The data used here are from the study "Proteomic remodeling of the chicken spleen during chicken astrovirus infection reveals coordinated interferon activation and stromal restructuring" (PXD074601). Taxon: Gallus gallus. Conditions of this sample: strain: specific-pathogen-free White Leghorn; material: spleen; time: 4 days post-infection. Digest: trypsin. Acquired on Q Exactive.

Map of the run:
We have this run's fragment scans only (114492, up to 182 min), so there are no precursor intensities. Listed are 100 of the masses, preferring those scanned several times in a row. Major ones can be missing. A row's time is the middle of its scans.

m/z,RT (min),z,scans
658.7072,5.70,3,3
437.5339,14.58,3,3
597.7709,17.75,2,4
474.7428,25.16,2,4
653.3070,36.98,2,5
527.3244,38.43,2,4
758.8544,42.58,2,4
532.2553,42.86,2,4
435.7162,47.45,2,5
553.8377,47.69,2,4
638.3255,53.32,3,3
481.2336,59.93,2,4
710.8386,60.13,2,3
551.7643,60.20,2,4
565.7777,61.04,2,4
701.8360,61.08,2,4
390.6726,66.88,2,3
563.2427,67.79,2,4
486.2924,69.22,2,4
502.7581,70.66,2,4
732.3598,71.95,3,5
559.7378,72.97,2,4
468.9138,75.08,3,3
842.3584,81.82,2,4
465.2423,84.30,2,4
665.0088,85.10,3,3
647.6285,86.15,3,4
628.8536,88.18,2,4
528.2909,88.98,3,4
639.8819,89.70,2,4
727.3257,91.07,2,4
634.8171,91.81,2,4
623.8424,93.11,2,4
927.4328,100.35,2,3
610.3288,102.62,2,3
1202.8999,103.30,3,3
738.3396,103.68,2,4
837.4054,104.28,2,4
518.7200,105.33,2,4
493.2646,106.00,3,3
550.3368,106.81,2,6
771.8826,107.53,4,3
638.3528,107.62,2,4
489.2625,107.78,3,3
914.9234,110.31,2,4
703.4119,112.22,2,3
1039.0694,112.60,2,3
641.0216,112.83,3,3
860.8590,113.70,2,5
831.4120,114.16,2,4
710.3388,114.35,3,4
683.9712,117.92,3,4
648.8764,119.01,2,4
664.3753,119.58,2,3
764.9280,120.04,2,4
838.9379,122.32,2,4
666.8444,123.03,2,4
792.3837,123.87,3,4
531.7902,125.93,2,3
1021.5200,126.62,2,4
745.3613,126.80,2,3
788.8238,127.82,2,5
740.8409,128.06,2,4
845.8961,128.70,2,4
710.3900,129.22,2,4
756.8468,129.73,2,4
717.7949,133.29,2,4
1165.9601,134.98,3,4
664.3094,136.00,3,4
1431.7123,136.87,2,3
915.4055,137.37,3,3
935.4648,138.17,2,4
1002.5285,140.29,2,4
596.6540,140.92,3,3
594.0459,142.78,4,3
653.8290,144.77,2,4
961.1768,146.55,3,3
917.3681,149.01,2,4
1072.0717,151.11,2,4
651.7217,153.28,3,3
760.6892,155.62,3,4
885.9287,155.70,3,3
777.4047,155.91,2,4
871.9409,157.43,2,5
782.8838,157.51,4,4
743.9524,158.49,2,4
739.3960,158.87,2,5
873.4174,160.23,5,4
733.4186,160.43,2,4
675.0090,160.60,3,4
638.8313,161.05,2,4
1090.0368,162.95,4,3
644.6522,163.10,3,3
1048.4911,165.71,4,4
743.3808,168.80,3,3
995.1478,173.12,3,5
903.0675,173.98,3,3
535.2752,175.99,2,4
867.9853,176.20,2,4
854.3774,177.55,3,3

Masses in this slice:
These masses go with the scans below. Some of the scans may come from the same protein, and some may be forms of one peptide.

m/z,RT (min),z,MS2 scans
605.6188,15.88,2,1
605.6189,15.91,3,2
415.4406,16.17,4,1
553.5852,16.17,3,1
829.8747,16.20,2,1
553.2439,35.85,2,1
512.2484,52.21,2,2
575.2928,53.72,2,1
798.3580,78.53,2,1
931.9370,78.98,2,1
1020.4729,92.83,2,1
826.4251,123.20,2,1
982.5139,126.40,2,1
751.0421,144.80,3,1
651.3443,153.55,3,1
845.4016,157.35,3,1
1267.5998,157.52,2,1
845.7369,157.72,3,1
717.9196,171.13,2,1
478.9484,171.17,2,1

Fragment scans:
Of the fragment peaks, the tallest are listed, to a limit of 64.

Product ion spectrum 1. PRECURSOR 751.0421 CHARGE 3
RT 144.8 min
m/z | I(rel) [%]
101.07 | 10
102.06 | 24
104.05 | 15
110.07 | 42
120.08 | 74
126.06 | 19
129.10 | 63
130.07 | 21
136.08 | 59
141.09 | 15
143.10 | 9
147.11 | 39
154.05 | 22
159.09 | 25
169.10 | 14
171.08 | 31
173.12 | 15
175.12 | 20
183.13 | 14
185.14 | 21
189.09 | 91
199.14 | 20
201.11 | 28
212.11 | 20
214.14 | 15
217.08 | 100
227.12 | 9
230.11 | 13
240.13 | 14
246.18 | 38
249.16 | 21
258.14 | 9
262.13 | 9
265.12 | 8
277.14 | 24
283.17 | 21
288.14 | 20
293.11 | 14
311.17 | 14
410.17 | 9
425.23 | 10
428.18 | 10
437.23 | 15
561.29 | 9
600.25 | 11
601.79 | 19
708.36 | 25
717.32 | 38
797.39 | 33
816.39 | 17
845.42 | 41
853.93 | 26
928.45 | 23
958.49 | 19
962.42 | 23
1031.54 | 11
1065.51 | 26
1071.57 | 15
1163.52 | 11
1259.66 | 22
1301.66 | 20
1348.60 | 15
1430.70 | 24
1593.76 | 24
Ions assigned:
- 102.06: imm. E
- 110.07: imm. H
- 120.08: imm. F
- 136.08: imm. Y
- 147.11: y1
- 189.09: a2
- 217.08: b2
- 230.11: internal AGT
- 240.13: internal GTV-18
- 246.18: y2
- 258.14: internal GTV
- 265.12: internal YE-28
- 293.11: internal YE
- 428.18: b5-18
- 561.29: y5
- 708.36: y6
- 797.39: y13^2
- 845.42: y7
- 853.93: y14^2
- 958.49: y8
- 1071.57: y9
- 1301.66: y11
- 1430.70: y12
- 1593.76: y13
ID: SEAGTVLYETELLHFAEDVK
Chance of being right: 99%
From: Family with sequence similarity 129 member A (FAM129A, A0A8V0YCB0)

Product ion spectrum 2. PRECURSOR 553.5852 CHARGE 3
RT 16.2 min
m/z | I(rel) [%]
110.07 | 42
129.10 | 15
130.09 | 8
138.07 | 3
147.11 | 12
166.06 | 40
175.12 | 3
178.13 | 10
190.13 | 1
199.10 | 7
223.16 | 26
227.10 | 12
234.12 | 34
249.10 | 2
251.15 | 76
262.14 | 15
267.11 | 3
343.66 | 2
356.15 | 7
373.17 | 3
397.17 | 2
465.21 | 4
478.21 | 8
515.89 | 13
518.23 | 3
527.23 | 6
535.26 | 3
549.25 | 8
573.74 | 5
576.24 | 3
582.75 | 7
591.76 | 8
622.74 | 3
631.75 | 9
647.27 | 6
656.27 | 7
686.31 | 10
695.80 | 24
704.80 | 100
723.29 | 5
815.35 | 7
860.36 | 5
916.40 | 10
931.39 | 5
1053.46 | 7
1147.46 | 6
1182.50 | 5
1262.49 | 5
Ions assigned:
- 110.07: imm. H
- 130.09: y1-17
- 147.11: y1
- 223.16: a2
- 227.10: internal PE
- 249.10: internal EH-18
- 251.15: b2
- 262.14: y2
- 267.11: internal EH
- 343.66: y6^2
- 356.15: internal PEE
- 373.17: y3-18
- 478.21: y4
- 515.89: y13^3
- 518.23: y9-18^2
- 527.23: y9^2
- 549.25: y5
- 582.75: y10-18^2
- 591.76: y10^2
- 647.27: y11-18^2
- 656.27: y11^2
- 686.31: y6
- 695.80: y12-18^2
- 704.80: y12^2
- 723.29: internal PEEHTE
- 815.35: y7
- 916.40: y8
- 1053.46: y9
- 1182.50: y10
ID: LHPEEHTEHASEDK
Chance of being right: 99%
From: Family with sequence similarity 129 member A (FAM129A, A0A8V0YCB0)

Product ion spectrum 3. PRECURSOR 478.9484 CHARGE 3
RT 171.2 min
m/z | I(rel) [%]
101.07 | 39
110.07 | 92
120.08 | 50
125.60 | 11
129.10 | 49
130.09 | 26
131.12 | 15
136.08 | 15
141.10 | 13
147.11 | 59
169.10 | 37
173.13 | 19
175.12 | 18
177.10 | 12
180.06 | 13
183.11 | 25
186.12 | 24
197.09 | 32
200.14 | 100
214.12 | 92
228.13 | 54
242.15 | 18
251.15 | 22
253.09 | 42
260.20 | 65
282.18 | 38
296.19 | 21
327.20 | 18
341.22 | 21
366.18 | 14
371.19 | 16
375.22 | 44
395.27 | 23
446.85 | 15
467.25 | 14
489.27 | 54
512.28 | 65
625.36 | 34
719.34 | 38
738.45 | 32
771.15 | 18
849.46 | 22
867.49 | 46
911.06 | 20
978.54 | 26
Ions assigned:
- 101.07: imm. Q
- 110.07: imm. H
- 129.10: y1-18
- 130.09: y1-17
- 147.11: y1
- 186.12: a2
- 197.09: b2-17
- 214.12: b2
- 228.13: internal NL
- 242.15: internal LQ
- 251.15: internal LH
- 253.09: internal HD
- 260.20: y2
- 327.20: b3
- 341.22: internal NLL
- 366.18: internal LHD
- 371.19: internal LQE
- 375.22: y3
- 489.27: y8-18^2
- 512.28: y4
- 625.36: y5
- 738.45: y6
- 867.49: y7
- 978.54: y8-17
ID: VNLLQELLHDLK
Chance of being right: 99%
From: Family with sequence similarity 129 member A (FAM129A, A0A8V0YCB0)

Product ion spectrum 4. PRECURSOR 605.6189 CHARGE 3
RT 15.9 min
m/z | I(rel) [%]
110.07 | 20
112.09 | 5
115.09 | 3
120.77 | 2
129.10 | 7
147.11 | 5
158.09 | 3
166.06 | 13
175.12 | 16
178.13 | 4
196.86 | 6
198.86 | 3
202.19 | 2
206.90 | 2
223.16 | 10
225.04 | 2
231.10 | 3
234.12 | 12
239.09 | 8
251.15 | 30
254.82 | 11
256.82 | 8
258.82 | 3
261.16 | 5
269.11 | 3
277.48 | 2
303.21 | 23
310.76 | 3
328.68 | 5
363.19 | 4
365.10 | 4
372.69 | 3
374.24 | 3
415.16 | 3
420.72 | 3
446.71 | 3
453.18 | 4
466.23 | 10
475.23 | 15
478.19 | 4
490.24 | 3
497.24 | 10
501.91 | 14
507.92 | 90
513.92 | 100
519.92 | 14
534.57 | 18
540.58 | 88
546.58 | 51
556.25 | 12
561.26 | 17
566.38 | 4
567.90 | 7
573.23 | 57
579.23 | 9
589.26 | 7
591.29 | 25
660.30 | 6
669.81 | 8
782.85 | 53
Relative to scan 2, this peptide measures about 156.10 Da heavier. Recurring here: that scan's b2. Shifted by that mass, divided by the ion's charge: that scan's y1 to 303.21 (y2 here), y10^2 to 669.81 (y11^2 here), y12^2 to 782.85 (y13^2 here).
Ions assigned:
- 110.07: imm. H
- 158.09: y1-17
- 175.12: y1
- 223.16: a2
- 251.15: b2
- 303.21: y2
- 669.81: y11^2
- 782.85: y13^2
ID: LHPEEHTEHASEDKR
Chance of being right: 90%
From: Family with sequence similarity 129 member A (FAM129A, A0A8V0YCB0)

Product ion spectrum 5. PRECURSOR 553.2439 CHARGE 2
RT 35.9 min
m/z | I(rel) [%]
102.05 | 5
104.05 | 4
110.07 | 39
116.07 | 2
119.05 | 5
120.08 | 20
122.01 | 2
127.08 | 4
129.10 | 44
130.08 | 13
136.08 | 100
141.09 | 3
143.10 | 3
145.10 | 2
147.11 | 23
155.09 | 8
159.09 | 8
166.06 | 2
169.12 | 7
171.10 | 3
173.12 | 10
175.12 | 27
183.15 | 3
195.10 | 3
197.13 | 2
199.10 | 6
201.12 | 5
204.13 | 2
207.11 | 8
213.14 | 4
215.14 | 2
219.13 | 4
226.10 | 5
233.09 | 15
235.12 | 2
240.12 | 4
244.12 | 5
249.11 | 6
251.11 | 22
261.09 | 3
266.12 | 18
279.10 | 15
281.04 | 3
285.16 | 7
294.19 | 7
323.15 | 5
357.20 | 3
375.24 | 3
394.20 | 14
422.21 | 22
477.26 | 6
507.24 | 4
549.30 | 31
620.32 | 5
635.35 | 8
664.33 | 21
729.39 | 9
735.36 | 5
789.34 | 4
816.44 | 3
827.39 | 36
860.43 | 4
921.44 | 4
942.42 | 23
Ions assigned:
- 136.08: imm. Y
- 175.12: y1
- 201.12: internal TV
- 261.09: b2-18
- 279.10: b2
- 375.24: y3
- 549.30: y5
- 664.33: y6
- 827.39: y7
- 942.42: y8
ID: YDYDSSTVR
Chance of being right: 99%
From: Family with sequence similarity 129 member A (FAM129A, A0A8V0YCB0)

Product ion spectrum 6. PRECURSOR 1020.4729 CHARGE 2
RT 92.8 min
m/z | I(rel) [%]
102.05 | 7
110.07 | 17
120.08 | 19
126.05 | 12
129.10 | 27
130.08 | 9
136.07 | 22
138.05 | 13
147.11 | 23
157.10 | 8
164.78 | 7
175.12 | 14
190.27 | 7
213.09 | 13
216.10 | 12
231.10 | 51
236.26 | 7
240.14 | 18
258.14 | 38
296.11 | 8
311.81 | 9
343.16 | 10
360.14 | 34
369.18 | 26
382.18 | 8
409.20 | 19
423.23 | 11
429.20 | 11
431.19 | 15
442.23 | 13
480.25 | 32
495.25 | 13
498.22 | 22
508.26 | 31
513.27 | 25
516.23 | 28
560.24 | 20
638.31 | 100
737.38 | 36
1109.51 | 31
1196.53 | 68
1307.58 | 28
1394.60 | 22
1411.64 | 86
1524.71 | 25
Ions assigned:
- 102.05: imm. E
- 120.08: imm. F
- 129.10: a2
- 147.11: y1
- 157.10: b2
- 213.09: internal TE-18
- 216.10: internal SQ
- 231.10: internal TE
- 240.14: b3-18
- 258.14: b3
- 343.16: internal NEV
- 360.14: internal TEE
- 369.18: b4-18
- 423.23: y3
- 480.25: y4
- 498.22: b5-18
- 516.23: b5
- 638.31: y6
- 737.38: y7
- 1109.51: y10
- 1196.53: y11
- 1307.58: y12-17
- 1394.60: y13-17
- 1411.64: y13
- 1524.71: y14
ID: GVTEELSQSENEVGTGFEK
Chance of being right: 99%
From: Family with sequence similarity 129 member A (FAM129A, A0A8V0YCB0)

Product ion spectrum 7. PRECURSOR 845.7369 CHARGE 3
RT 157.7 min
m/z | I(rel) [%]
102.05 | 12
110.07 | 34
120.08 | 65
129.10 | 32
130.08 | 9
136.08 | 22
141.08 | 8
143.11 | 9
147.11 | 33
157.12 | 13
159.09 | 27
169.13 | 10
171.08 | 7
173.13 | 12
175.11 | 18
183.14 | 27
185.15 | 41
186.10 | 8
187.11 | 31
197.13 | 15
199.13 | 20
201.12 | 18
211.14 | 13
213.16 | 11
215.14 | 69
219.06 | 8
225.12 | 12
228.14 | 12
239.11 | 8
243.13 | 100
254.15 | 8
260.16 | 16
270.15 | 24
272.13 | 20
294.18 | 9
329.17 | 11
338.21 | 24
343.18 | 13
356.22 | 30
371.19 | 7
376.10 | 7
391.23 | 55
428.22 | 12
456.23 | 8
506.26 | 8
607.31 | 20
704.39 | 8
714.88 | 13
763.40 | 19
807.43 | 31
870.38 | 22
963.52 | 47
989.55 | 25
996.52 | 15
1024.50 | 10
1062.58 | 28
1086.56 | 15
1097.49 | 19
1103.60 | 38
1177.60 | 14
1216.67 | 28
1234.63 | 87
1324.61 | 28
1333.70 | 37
Ions assigned:
- 102.05: imm. E
- 110.07: imm. H
- 120.08: imm. F
- 147.11: y1
- 870.38: b7
- 1097.49: b9
- 1324.61: y12
ID: HNLFEDNLNLPC[+45.9877]ESVSSLTDLK selected as M+1
Chance of being right: 20%
Also possible: MSYTM[+15.9949]EPLGNPSYRRVMTETR (10%)
The evidence is split between these peptides.
From: Family with sequence similarity 129 member A (FAM129A, A0A8V0YCB0), if the peptide is right

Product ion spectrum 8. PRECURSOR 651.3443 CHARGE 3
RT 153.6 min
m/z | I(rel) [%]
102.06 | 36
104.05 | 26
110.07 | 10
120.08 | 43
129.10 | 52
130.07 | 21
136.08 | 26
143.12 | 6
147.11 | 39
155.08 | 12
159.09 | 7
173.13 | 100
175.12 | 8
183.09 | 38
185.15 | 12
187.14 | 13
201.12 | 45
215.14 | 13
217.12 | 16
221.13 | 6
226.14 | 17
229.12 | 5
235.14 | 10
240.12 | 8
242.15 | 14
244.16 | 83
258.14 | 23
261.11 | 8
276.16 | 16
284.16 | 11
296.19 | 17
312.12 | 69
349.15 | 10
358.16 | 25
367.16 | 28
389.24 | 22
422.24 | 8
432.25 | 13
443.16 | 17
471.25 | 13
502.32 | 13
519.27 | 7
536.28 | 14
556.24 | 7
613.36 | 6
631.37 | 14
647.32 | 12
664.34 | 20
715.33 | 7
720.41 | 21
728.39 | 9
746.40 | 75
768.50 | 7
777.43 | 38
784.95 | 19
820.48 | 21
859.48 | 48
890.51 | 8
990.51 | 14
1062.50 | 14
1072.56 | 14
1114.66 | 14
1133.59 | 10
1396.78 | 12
Ions assigned:
- 102.06: imm. E
- 120.08: imm. F
- 147.11: y1
- 173.13: a2
- 201.12: b2
- 258.14: y2-17
- 422.24: y3
- 536.28: y4
- 647.32: y5-17
- 664.34: y5
- 777.43: y6
- 890.51: y7
- 1062.50: b9
- 1133.59: y9
ID: SLFDKEVNEIIQNFQK
Chance of being right: 99%
From: Family with sequence similarity 129 member A (FAM129A, A0A8V0YCB0)

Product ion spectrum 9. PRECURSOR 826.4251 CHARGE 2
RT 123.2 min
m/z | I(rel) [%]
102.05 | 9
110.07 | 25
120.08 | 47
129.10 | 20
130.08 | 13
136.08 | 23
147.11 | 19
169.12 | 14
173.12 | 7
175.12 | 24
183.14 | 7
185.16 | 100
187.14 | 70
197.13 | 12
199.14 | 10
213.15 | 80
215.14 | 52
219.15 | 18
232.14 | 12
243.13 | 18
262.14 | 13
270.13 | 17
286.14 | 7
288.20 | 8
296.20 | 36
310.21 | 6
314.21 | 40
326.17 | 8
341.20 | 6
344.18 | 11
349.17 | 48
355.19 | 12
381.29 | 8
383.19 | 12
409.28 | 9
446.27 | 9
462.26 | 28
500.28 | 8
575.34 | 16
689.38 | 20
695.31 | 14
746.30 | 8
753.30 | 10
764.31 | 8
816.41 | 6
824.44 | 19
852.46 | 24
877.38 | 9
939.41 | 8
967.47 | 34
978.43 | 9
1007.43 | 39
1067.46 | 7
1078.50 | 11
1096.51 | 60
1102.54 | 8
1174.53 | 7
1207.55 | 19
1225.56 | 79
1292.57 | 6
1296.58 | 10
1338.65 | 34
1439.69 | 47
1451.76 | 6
Ions assigned:
- 102.05: imm. E
- 136.08: imm. Y
- 147.11: y1
- 187.14: internal LT-28
- 197.13: internal LT-18
- 215.14: internal LT
- 243.13: internal LE
- 262.14: y2
- 296.20: b3-18
- 314.21: b3
- 326.17: internal TLE-18
- 344.18: internal TLE
- 349.17: y3
- 409.28: b4-18
- 462.26: y4
- 575.34: y5
- 689.38: y6
- 967.47: y8
- 1078.50: y9-18
- 1096.51: y9
- 1207.55: y10-18
- 1225.56: y10
- 1338.65: y11
- 1439.69: y12
ID: VLTLEEDYNLLSDK
Chance of being right: 99%
From: Family with sequence similarity 129 member A (FAM129A, A0A8V0YCB0)

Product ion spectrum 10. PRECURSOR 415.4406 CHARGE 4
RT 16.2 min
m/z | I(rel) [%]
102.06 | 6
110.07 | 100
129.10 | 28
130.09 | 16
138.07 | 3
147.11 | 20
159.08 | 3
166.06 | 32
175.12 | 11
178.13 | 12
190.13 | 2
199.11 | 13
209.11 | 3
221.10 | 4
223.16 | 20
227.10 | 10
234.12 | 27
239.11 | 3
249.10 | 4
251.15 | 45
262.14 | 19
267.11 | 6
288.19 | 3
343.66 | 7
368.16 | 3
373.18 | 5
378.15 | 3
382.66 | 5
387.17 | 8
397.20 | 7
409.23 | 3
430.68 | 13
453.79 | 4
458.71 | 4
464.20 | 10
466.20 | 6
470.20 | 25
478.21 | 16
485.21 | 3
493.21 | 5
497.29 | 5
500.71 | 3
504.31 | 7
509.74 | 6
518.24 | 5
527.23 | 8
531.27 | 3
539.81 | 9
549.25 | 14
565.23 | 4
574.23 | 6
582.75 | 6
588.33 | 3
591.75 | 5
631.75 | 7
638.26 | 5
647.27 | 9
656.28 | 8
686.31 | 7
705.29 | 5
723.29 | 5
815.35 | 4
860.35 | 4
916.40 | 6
The same neutral mass as scan 2, at another charge and at about the same time. Recurring here: scan 2's y5, y6, y6^2, y7, y8, y9^2, y10^2 and y11^2.
Ions assigned:
- 102.06: imm. E
- 110.07: imm. H
- 129.10: y1-18
- 130.09: y1-17
- 147.11: y1
- 159.08: internal AS
- 209.11: internal HA
- 221.10: internal HT-18
- 223.16: a2
- 239.11: internal HT
- 249.10: internal EH-18
- 251.15: b2
- 262.14: y2
- 267.11: internal EH
- 343.66: y6^2
- 368.16: internal EHT
- 387.17: y13^4
- 458.71: y8^2
- 470.20: y12^3
- 478.21: y4
- 493.21: internal HPEE
- 527.23: y9^2
- 549.25: y5
- 582.75: y10-18^2
- 591.75: y10^2
- 647.27: y11-18^2
- 656.28: y11^2
- 686.31: y6
- 723.29: internal PEEHTE
- 815.35: y7
- 916.40: y8
ID: LHPEEHTEHASEDK
Chance of being right: 99%
From: Family with sequence similarity 129 member A (FAM129A, A0A8V0YCB0)

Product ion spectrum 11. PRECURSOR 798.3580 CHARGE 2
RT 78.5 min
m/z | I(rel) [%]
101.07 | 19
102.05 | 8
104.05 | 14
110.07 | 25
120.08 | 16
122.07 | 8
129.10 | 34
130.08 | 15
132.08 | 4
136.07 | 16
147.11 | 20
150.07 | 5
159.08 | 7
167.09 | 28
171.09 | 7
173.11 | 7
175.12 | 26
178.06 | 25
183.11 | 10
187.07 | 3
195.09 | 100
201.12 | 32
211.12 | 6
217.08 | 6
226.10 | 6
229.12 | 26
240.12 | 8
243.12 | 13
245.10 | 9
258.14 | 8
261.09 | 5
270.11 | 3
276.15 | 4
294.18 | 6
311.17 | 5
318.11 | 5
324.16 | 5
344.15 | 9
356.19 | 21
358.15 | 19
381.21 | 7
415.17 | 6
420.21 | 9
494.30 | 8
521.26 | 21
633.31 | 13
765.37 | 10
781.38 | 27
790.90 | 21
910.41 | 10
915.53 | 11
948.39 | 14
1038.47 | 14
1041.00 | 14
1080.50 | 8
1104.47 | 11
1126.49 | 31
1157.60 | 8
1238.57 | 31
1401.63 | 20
Ions assigned:
- 104.05: imm. M
- 110.07: imm. H
- 136.07: imm. Y
- 147.11: y1
- 167.09: a2
- 195.09: b2
- 258.14: y2-18
- 276.15: y2
- 358.15: b3
- 415.17: b4
- 420.21: y4
- 521.26: y5
- 765.37: y7
- 1080.50: y9
- 1238.57: y11
- 1401.63: y12
ID: GHYGTWEMITGSEK
Chance of being right: 99%
From: Family with sequence similarity 129 member A (FAM129A, A0A8V0YCB0)

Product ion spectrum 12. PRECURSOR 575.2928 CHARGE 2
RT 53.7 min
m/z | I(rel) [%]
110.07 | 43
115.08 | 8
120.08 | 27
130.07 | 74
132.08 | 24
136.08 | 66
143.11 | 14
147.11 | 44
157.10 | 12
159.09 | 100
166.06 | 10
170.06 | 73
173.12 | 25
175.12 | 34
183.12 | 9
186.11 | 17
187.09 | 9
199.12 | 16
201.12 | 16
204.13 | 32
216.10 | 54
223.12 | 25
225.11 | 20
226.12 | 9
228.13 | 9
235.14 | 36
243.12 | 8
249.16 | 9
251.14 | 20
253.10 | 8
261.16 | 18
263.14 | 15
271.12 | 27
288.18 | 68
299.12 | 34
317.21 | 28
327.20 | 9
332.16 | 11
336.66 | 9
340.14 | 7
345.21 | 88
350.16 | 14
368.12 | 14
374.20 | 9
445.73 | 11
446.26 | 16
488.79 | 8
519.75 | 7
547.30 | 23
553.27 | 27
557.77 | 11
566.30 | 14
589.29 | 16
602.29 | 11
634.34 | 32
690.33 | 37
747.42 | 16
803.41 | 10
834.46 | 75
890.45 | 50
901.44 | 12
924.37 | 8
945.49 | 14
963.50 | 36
Ions assigned:
- 147.11: y1
- 159.09: imm. W
- 327.20: y3-18
- 345.21: y3
- 446.26: y4
- 547.30: y5
- 634.34: y6
- 747.42: y7
- 834.46: y8
- 945.49: y9-18
- 963.50: y9
ID: WESLSTTPTK
Chance of being right: 99%
From: Family with sequence similarity 129 member A (FAM129A, A0A8V0YCB0)

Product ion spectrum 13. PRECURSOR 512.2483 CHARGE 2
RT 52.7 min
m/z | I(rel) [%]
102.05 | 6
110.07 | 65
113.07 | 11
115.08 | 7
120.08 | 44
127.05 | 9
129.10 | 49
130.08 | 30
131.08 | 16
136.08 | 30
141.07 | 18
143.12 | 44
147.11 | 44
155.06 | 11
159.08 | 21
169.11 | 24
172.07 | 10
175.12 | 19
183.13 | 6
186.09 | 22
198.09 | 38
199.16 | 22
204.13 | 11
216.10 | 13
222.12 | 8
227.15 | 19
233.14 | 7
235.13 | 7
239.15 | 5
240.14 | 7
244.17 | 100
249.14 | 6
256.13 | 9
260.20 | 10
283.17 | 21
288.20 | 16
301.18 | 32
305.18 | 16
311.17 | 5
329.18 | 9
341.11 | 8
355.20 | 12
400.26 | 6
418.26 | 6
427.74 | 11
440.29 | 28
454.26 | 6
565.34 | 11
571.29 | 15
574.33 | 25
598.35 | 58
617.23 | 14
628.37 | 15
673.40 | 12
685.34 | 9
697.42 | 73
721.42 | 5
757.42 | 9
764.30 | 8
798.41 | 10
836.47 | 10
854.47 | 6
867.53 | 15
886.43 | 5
Ions assigned:
- 110.07: imm. H
- 120.08: imm. F
- 129.10: y1-18
- 136.08: imm. Y
- 260.20: y2
- 617.23: b5
- 764.30: b6
- 886.43: y7
ID: HSNYDFLK
Chance of being right: 90%
From: Family with sequence similarity 129 member A (FAM129A, A0A8V0YCB0)

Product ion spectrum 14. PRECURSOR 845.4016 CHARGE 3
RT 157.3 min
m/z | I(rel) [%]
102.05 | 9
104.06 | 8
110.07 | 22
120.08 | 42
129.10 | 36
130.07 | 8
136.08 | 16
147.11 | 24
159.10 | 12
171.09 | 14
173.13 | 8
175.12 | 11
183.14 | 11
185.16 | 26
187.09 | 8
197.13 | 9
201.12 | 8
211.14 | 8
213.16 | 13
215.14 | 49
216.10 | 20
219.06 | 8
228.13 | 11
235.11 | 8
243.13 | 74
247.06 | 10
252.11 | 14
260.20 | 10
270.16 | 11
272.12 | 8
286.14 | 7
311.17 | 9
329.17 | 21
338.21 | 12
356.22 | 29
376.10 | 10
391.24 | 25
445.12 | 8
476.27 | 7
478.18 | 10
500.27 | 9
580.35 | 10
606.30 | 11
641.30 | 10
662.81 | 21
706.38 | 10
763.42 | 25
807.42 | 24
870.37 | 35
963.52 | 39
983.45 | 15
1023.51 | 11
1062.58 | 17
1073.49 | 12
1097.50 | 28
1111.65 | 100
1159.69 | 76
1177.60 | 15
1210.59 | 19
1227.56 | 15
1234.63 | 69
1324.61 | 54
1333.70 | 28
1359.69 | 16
Ions assigned:
- 102.05: imm. E
- 110.07: imm. H
- 120.08: imm. F
- 260.20: y2
- 376.10: internal PC[+45.9877]E
- 476.27: y4
- 641.30: b5
- 662.81: y12^2
- 763.42: y7
- 870.37: b7
- 983.45: b8
- 1097.50: b9
- 1210.59: b10
- 1227.56: y11
- 1324.61: y12
ID: HNLFEDNLNLPC[+45.9877]ESVSSLTDLK
Chance of being right: 90%
From: Family with sequence similarity 129 member A (FAM129A, A0A8V0YCB0)

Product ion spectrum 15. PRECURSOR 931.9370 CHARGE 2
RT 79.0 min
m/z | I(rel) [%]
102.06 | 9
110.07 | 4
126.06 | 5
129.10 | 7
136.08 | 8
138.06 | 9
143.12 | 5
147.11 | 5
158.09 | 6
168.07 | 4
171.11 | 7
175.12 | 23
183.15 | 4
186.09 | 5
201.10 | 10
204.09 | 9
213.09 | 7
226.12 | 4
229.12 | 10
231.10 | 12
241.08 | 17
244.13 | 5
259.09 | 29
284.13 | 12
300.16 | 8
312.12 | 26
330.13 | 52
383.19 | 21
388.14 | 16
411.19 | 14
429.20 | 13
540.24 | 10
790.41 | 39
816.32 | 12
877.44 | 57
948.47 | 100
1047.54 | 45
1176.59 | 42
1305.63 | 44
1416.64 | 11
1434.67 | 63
Ions assigned:
- 102.06: a1
- 143.12: internal AV-28
- 158.09: y1-17
- 171.11: internal AV
- 175.12: y1
- 229.12: internal VE
- 231.10: a2
- 241.08: b2-18
- 259.09: b2
- 300.16: internal EAV
- 312.12: b3-18
- 330.13: b3
- 411.19: b4-18
- 429.20: b4
- 790.41: y7
- 816.32: b7
- 877.44: y8
- 948.47: y9
- 1047.54: y10
- 1176.59: y11
- 1305.63: y12
- 1434.67: y13
ID: EEAVEEEVASGTENTLR
Chance of being right: 99%
From: Family with sequence similarity 129 member A (FAM129A, A0A8V0YCB0)

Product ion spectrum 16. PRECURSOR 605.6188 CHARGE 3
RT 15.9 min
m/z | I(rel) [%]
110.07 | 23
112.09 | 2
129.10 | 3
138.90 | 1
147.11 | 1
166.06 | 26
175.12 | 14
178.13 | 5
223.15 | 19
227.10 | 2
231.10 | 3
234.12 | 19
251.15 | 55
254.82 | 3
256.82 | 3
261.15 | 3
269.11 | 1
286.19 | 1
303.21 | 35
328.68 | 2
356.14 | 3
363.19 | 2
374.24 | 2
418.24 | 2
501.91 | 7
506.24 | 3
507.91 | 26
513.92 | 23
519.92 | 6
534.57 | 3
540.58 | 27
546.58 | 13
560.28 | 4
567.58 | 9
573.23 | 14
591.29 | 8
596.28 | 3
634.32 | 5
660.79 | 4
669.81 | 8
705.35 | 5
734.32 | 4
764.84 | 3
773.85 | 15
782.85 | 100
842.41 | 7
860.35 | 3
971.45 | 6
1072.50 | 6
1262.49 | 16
The same precursor as scan 4 and at about the same time. Shared peaks include scan 4's b2, y1, y2, y11^2 and y13^2.
Ions assigned:
- 110.07: imm. H
- 112.09: imm. R-17
- 175.12: y1
- 223.15: a2
- 227.10: internal PE
- 231.10: internal TE
- 251.15: b2
- 286.19: y2-17
- 303.21: y2
- 356.14: internal PEE
- 418.24: y3
- 596.28: y10-18^2
- 634.32: y5
- 660.79: y11-18^2
- 669.81: y11^2
- 705.35: y6
- 734.32: y12^2
- 773.85: y13-18^2
- 782.85: y13^2
- 842.41: y7
- 971.45: y8
- 1072.50: y9
ID: LHPEEHTEHASEDKR
Chance of being right: 99%
From: Family with sequence similarity 129 member A (FAM129A, A0A8V0YCB0)

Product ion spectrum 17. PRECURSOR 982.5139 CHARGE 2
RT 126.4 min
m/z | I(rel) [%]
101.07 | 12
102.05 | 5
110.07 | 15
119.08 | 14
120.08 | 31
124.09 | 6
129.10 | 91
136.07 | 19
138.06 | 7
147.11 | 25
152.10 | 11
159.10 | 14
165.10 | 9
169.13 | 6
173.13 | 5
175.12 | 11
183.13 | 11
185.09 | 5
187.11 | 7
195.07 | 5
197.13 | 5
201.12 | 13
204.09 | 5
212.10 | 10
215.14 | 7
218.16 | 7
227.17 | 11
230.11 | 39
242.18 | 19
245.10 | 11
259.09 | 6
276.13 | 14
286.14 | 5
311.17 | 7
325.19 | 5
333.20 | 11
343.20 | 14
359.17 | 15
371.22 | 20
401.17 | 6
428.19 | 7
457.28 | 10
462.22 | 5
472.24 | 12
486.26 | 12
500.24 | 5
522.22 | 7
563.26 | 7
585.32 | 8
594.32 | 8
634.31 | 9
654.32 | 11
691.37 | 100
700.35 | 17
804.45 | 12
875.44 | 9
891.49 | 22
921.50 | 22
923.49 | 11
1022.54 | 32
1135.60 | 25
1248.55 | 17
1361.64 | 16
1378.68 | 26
Ions assigned:
- 101.07: imm. Q
- 120.08: imm. F
- 129.10: y1-18
- 147.11: y1
- 359.17: internal PFN
- 486.26: b4
- 585.32: b5
- 594.32: y5
- 691.37: y6
- 700.35: b6
- 804.45: y7
- 891.49: y8
- 923.49: b8-18
- 1022.54: y9
- 1135.60: y10
- 1378.68: y12
ID: LKEDVDQLMSLPFNSVK selected as M+1
Chance of being right: 99%
From: Family with sequence similarity 129 member A (FAM129A, A0A8V0YCB0)

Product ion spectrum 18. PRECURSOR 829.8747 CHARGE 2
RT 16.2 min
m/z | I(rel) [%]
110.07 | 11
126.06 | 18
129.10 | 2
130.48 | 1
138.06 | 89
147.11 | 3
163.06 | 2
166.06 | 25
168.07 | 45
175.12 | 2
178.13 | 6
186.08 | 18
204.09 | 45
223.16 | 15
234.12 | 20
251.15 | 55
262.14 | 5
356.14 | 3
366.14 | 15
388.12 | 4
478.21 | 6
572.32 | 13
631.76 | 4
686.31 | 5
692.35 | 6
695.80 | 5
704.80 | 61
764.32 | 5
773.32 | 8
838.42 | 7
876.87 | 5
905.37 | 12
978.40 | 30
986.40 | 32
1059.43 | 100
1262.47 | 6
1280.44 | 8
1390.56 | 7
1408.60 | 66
The same neutral mass as scan 2, in a different charge state and at about the same time. Shared peaks include that scan's b2, y1, y2, y4, y6 and y12^2.
Ions assigned:
- 110.07: imm. H
- 129.10: y1-18
- 147.11: y1
- 223.16: a2
- 251.15: b2
- 262.14: y2
- 356.14: internal PEE
- 478.21: y4
- 686.31: y6
- 695.80: y12-18^2
- 704.80: y12^2
- 764.32: y13-18^2
- 1408.60: y12
ID: LHPEEHTEHASEDK
Chance of being right: 90%
From: Family with sequence similarity 129 member A (FAM129A, A0A8V0YCB0)

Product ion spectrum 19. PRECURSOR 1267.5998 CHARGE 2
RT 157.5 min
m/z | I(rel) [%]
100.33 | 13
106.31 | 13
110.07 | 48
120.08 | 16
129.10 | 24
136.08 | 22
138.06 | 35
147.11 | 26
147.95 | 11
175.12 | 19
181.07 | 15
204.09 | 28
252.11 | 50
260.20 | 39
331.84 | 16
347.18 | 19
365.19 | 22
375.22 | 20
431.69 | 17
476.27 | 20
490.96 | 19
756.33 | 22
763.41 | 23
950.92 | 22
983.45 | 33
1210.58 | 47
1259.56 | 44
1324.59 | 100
The same neutral mass as scan 14, in a different charge state and at about the same time. Recurring here: scan 14's b8, b10, y2, y4, y7 and y12.
Ions assigned:
- 110.07: imm. H
- 120.08: imm. F
- 129.10: y1-18
- 252.11: b2
- 260.20: y2
- 347.18: b3-18
- 365.19: b3
- 375.22: y3
- 476.27: y4
- 756.33: b6
- 763.41: y7
- 983.45: b8
- 1210.58: b10
- 1324.59: y12
ID: HNLFEDNLNLPC[+45.9877]ESVSSLTDLK
Chance of being right: 90%
From: Family with sequence similarity 129 member A (FAM129A, A0A8V0YCB0)

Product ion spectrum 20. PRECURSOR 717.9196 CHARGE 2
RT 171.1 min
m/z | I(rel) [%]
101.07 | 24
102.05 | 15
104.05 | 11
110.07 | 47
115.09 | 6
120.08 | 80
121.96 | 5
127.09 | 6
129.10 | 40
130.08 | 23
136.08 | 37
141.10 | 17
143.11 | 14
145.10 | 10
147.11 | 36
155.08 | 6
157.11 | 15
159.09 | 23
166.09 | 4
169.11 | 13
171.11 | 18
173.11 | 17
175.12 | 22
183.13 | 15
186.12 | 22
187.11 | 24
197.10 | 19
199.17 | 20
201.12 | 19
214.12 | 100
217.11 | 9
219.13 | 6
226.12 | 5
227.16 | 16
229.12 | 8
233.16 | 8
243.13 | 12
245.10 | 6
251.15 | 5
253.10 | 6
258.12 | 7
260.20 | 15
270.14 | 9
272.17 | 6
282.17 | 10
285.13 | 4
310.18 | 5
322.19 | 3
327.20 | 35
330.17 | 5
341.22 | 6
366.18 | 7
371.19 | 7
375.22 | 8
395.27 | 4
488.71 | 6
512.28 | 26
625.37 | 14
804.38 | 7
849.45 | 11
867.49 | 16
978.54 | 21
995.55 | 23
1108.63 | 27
Same neutral mass as scan 3, in a different charge state and at about the same time. Shared peaks include scan 3's b2, b3, y1, y2, y3, y4, y5 and y7.
Ions assigned:
- 101.07: imm. Q
- 102.05: imm. E
- 110.07: imm. H
- 147.11: y1
- 214.12: b2
- 260.20: y2
- 310.18: b3-17
- 327.20: b3
- 341.22: internal NLL
- 366.18: internal LHD
- 371.19: internal LQE
- 375.22: y3
- 512.28: y4
- 625.37: y5
- 867.49: y7
- 978.54: y8-17
- 995.55: y8
- 1108.63: y9
ID: VNLLQELLHDLK
Chance of being right: 99%
From: Family with sequence similarity 129 member A (FAM129A, A0A8V0YCB0)

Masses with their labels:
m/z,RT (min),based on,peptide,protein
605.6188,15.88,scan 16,LHPEEHTEHASEDKR,FAM129A
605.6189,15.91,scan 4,LHPEEHTEHASEDKR,FAM129A
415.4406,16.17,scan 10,LHPEEHTEHASEDK,FAM129A
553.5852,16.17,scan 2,LHPEEHTEHASEDK,FAM129A
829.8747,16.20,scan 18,LHPEEHTEHASEDK,FAM129A
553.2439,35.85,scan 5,YDYDSSTVR,FAM129A
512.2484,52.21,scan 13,HSNYDFLK,FAM129A
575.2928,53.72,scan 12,WESLSTTPTK,FAM129A
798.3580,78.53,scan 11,GHYGTWEMITGSEK,FAM129A
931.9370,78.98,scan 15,EEAVEEEVASGTENTLR,FAM129A
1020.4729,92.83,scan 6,GVTEELSQSENEVGTGFEK,FAM129A
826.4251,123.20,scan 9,VLTLEEDYNLLSDK,FAM129A
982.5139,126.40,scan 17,LKEDVDQLMSLPFNSVK selected as M+1,FAM129A
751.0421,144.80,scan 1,SEAGTVLYETELLHFAEDVK,FAM129A
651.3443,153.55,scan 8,SLFDKEVNEIIQNFQK,FAM129A
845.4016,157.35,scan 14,HNLFEDNLNLPC[+45.9877]ESVSSLTDLK,FAM129A
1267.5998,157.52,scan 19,HNLFEDNLNLPC[+45.9877]ESVSSLTDLK,FAM129A
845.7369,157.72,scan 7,HNLFEDNLNLPC[+45.9877]ESVSSLTDLK selected as M+1 (only a guess),"FAM129A, if the peptide is right"
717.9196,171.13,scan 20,VNLLQELLHDLK,FAM129A
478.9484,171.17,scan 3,VNLLQELLHDLK,FAM129A

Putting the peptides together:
- Scans 1, 2, 3, 4, 5, 6, 8, 9, 10, 11, 12, 13, 14, 15, 16, 17, 18, 19 and 20: 14 peptides of Family with sequence similarity 129 member A (FAM129A, A0A8V0YCB0). These scans cover residues 112-131, 172-185, 244-251, 272-285, 414-429, 436-452, 460-471, 531-539, 613-634, 714-723, 755-771, 831-849 and 1030-1044 of its 1160 residues. Scan 7 may belong here too.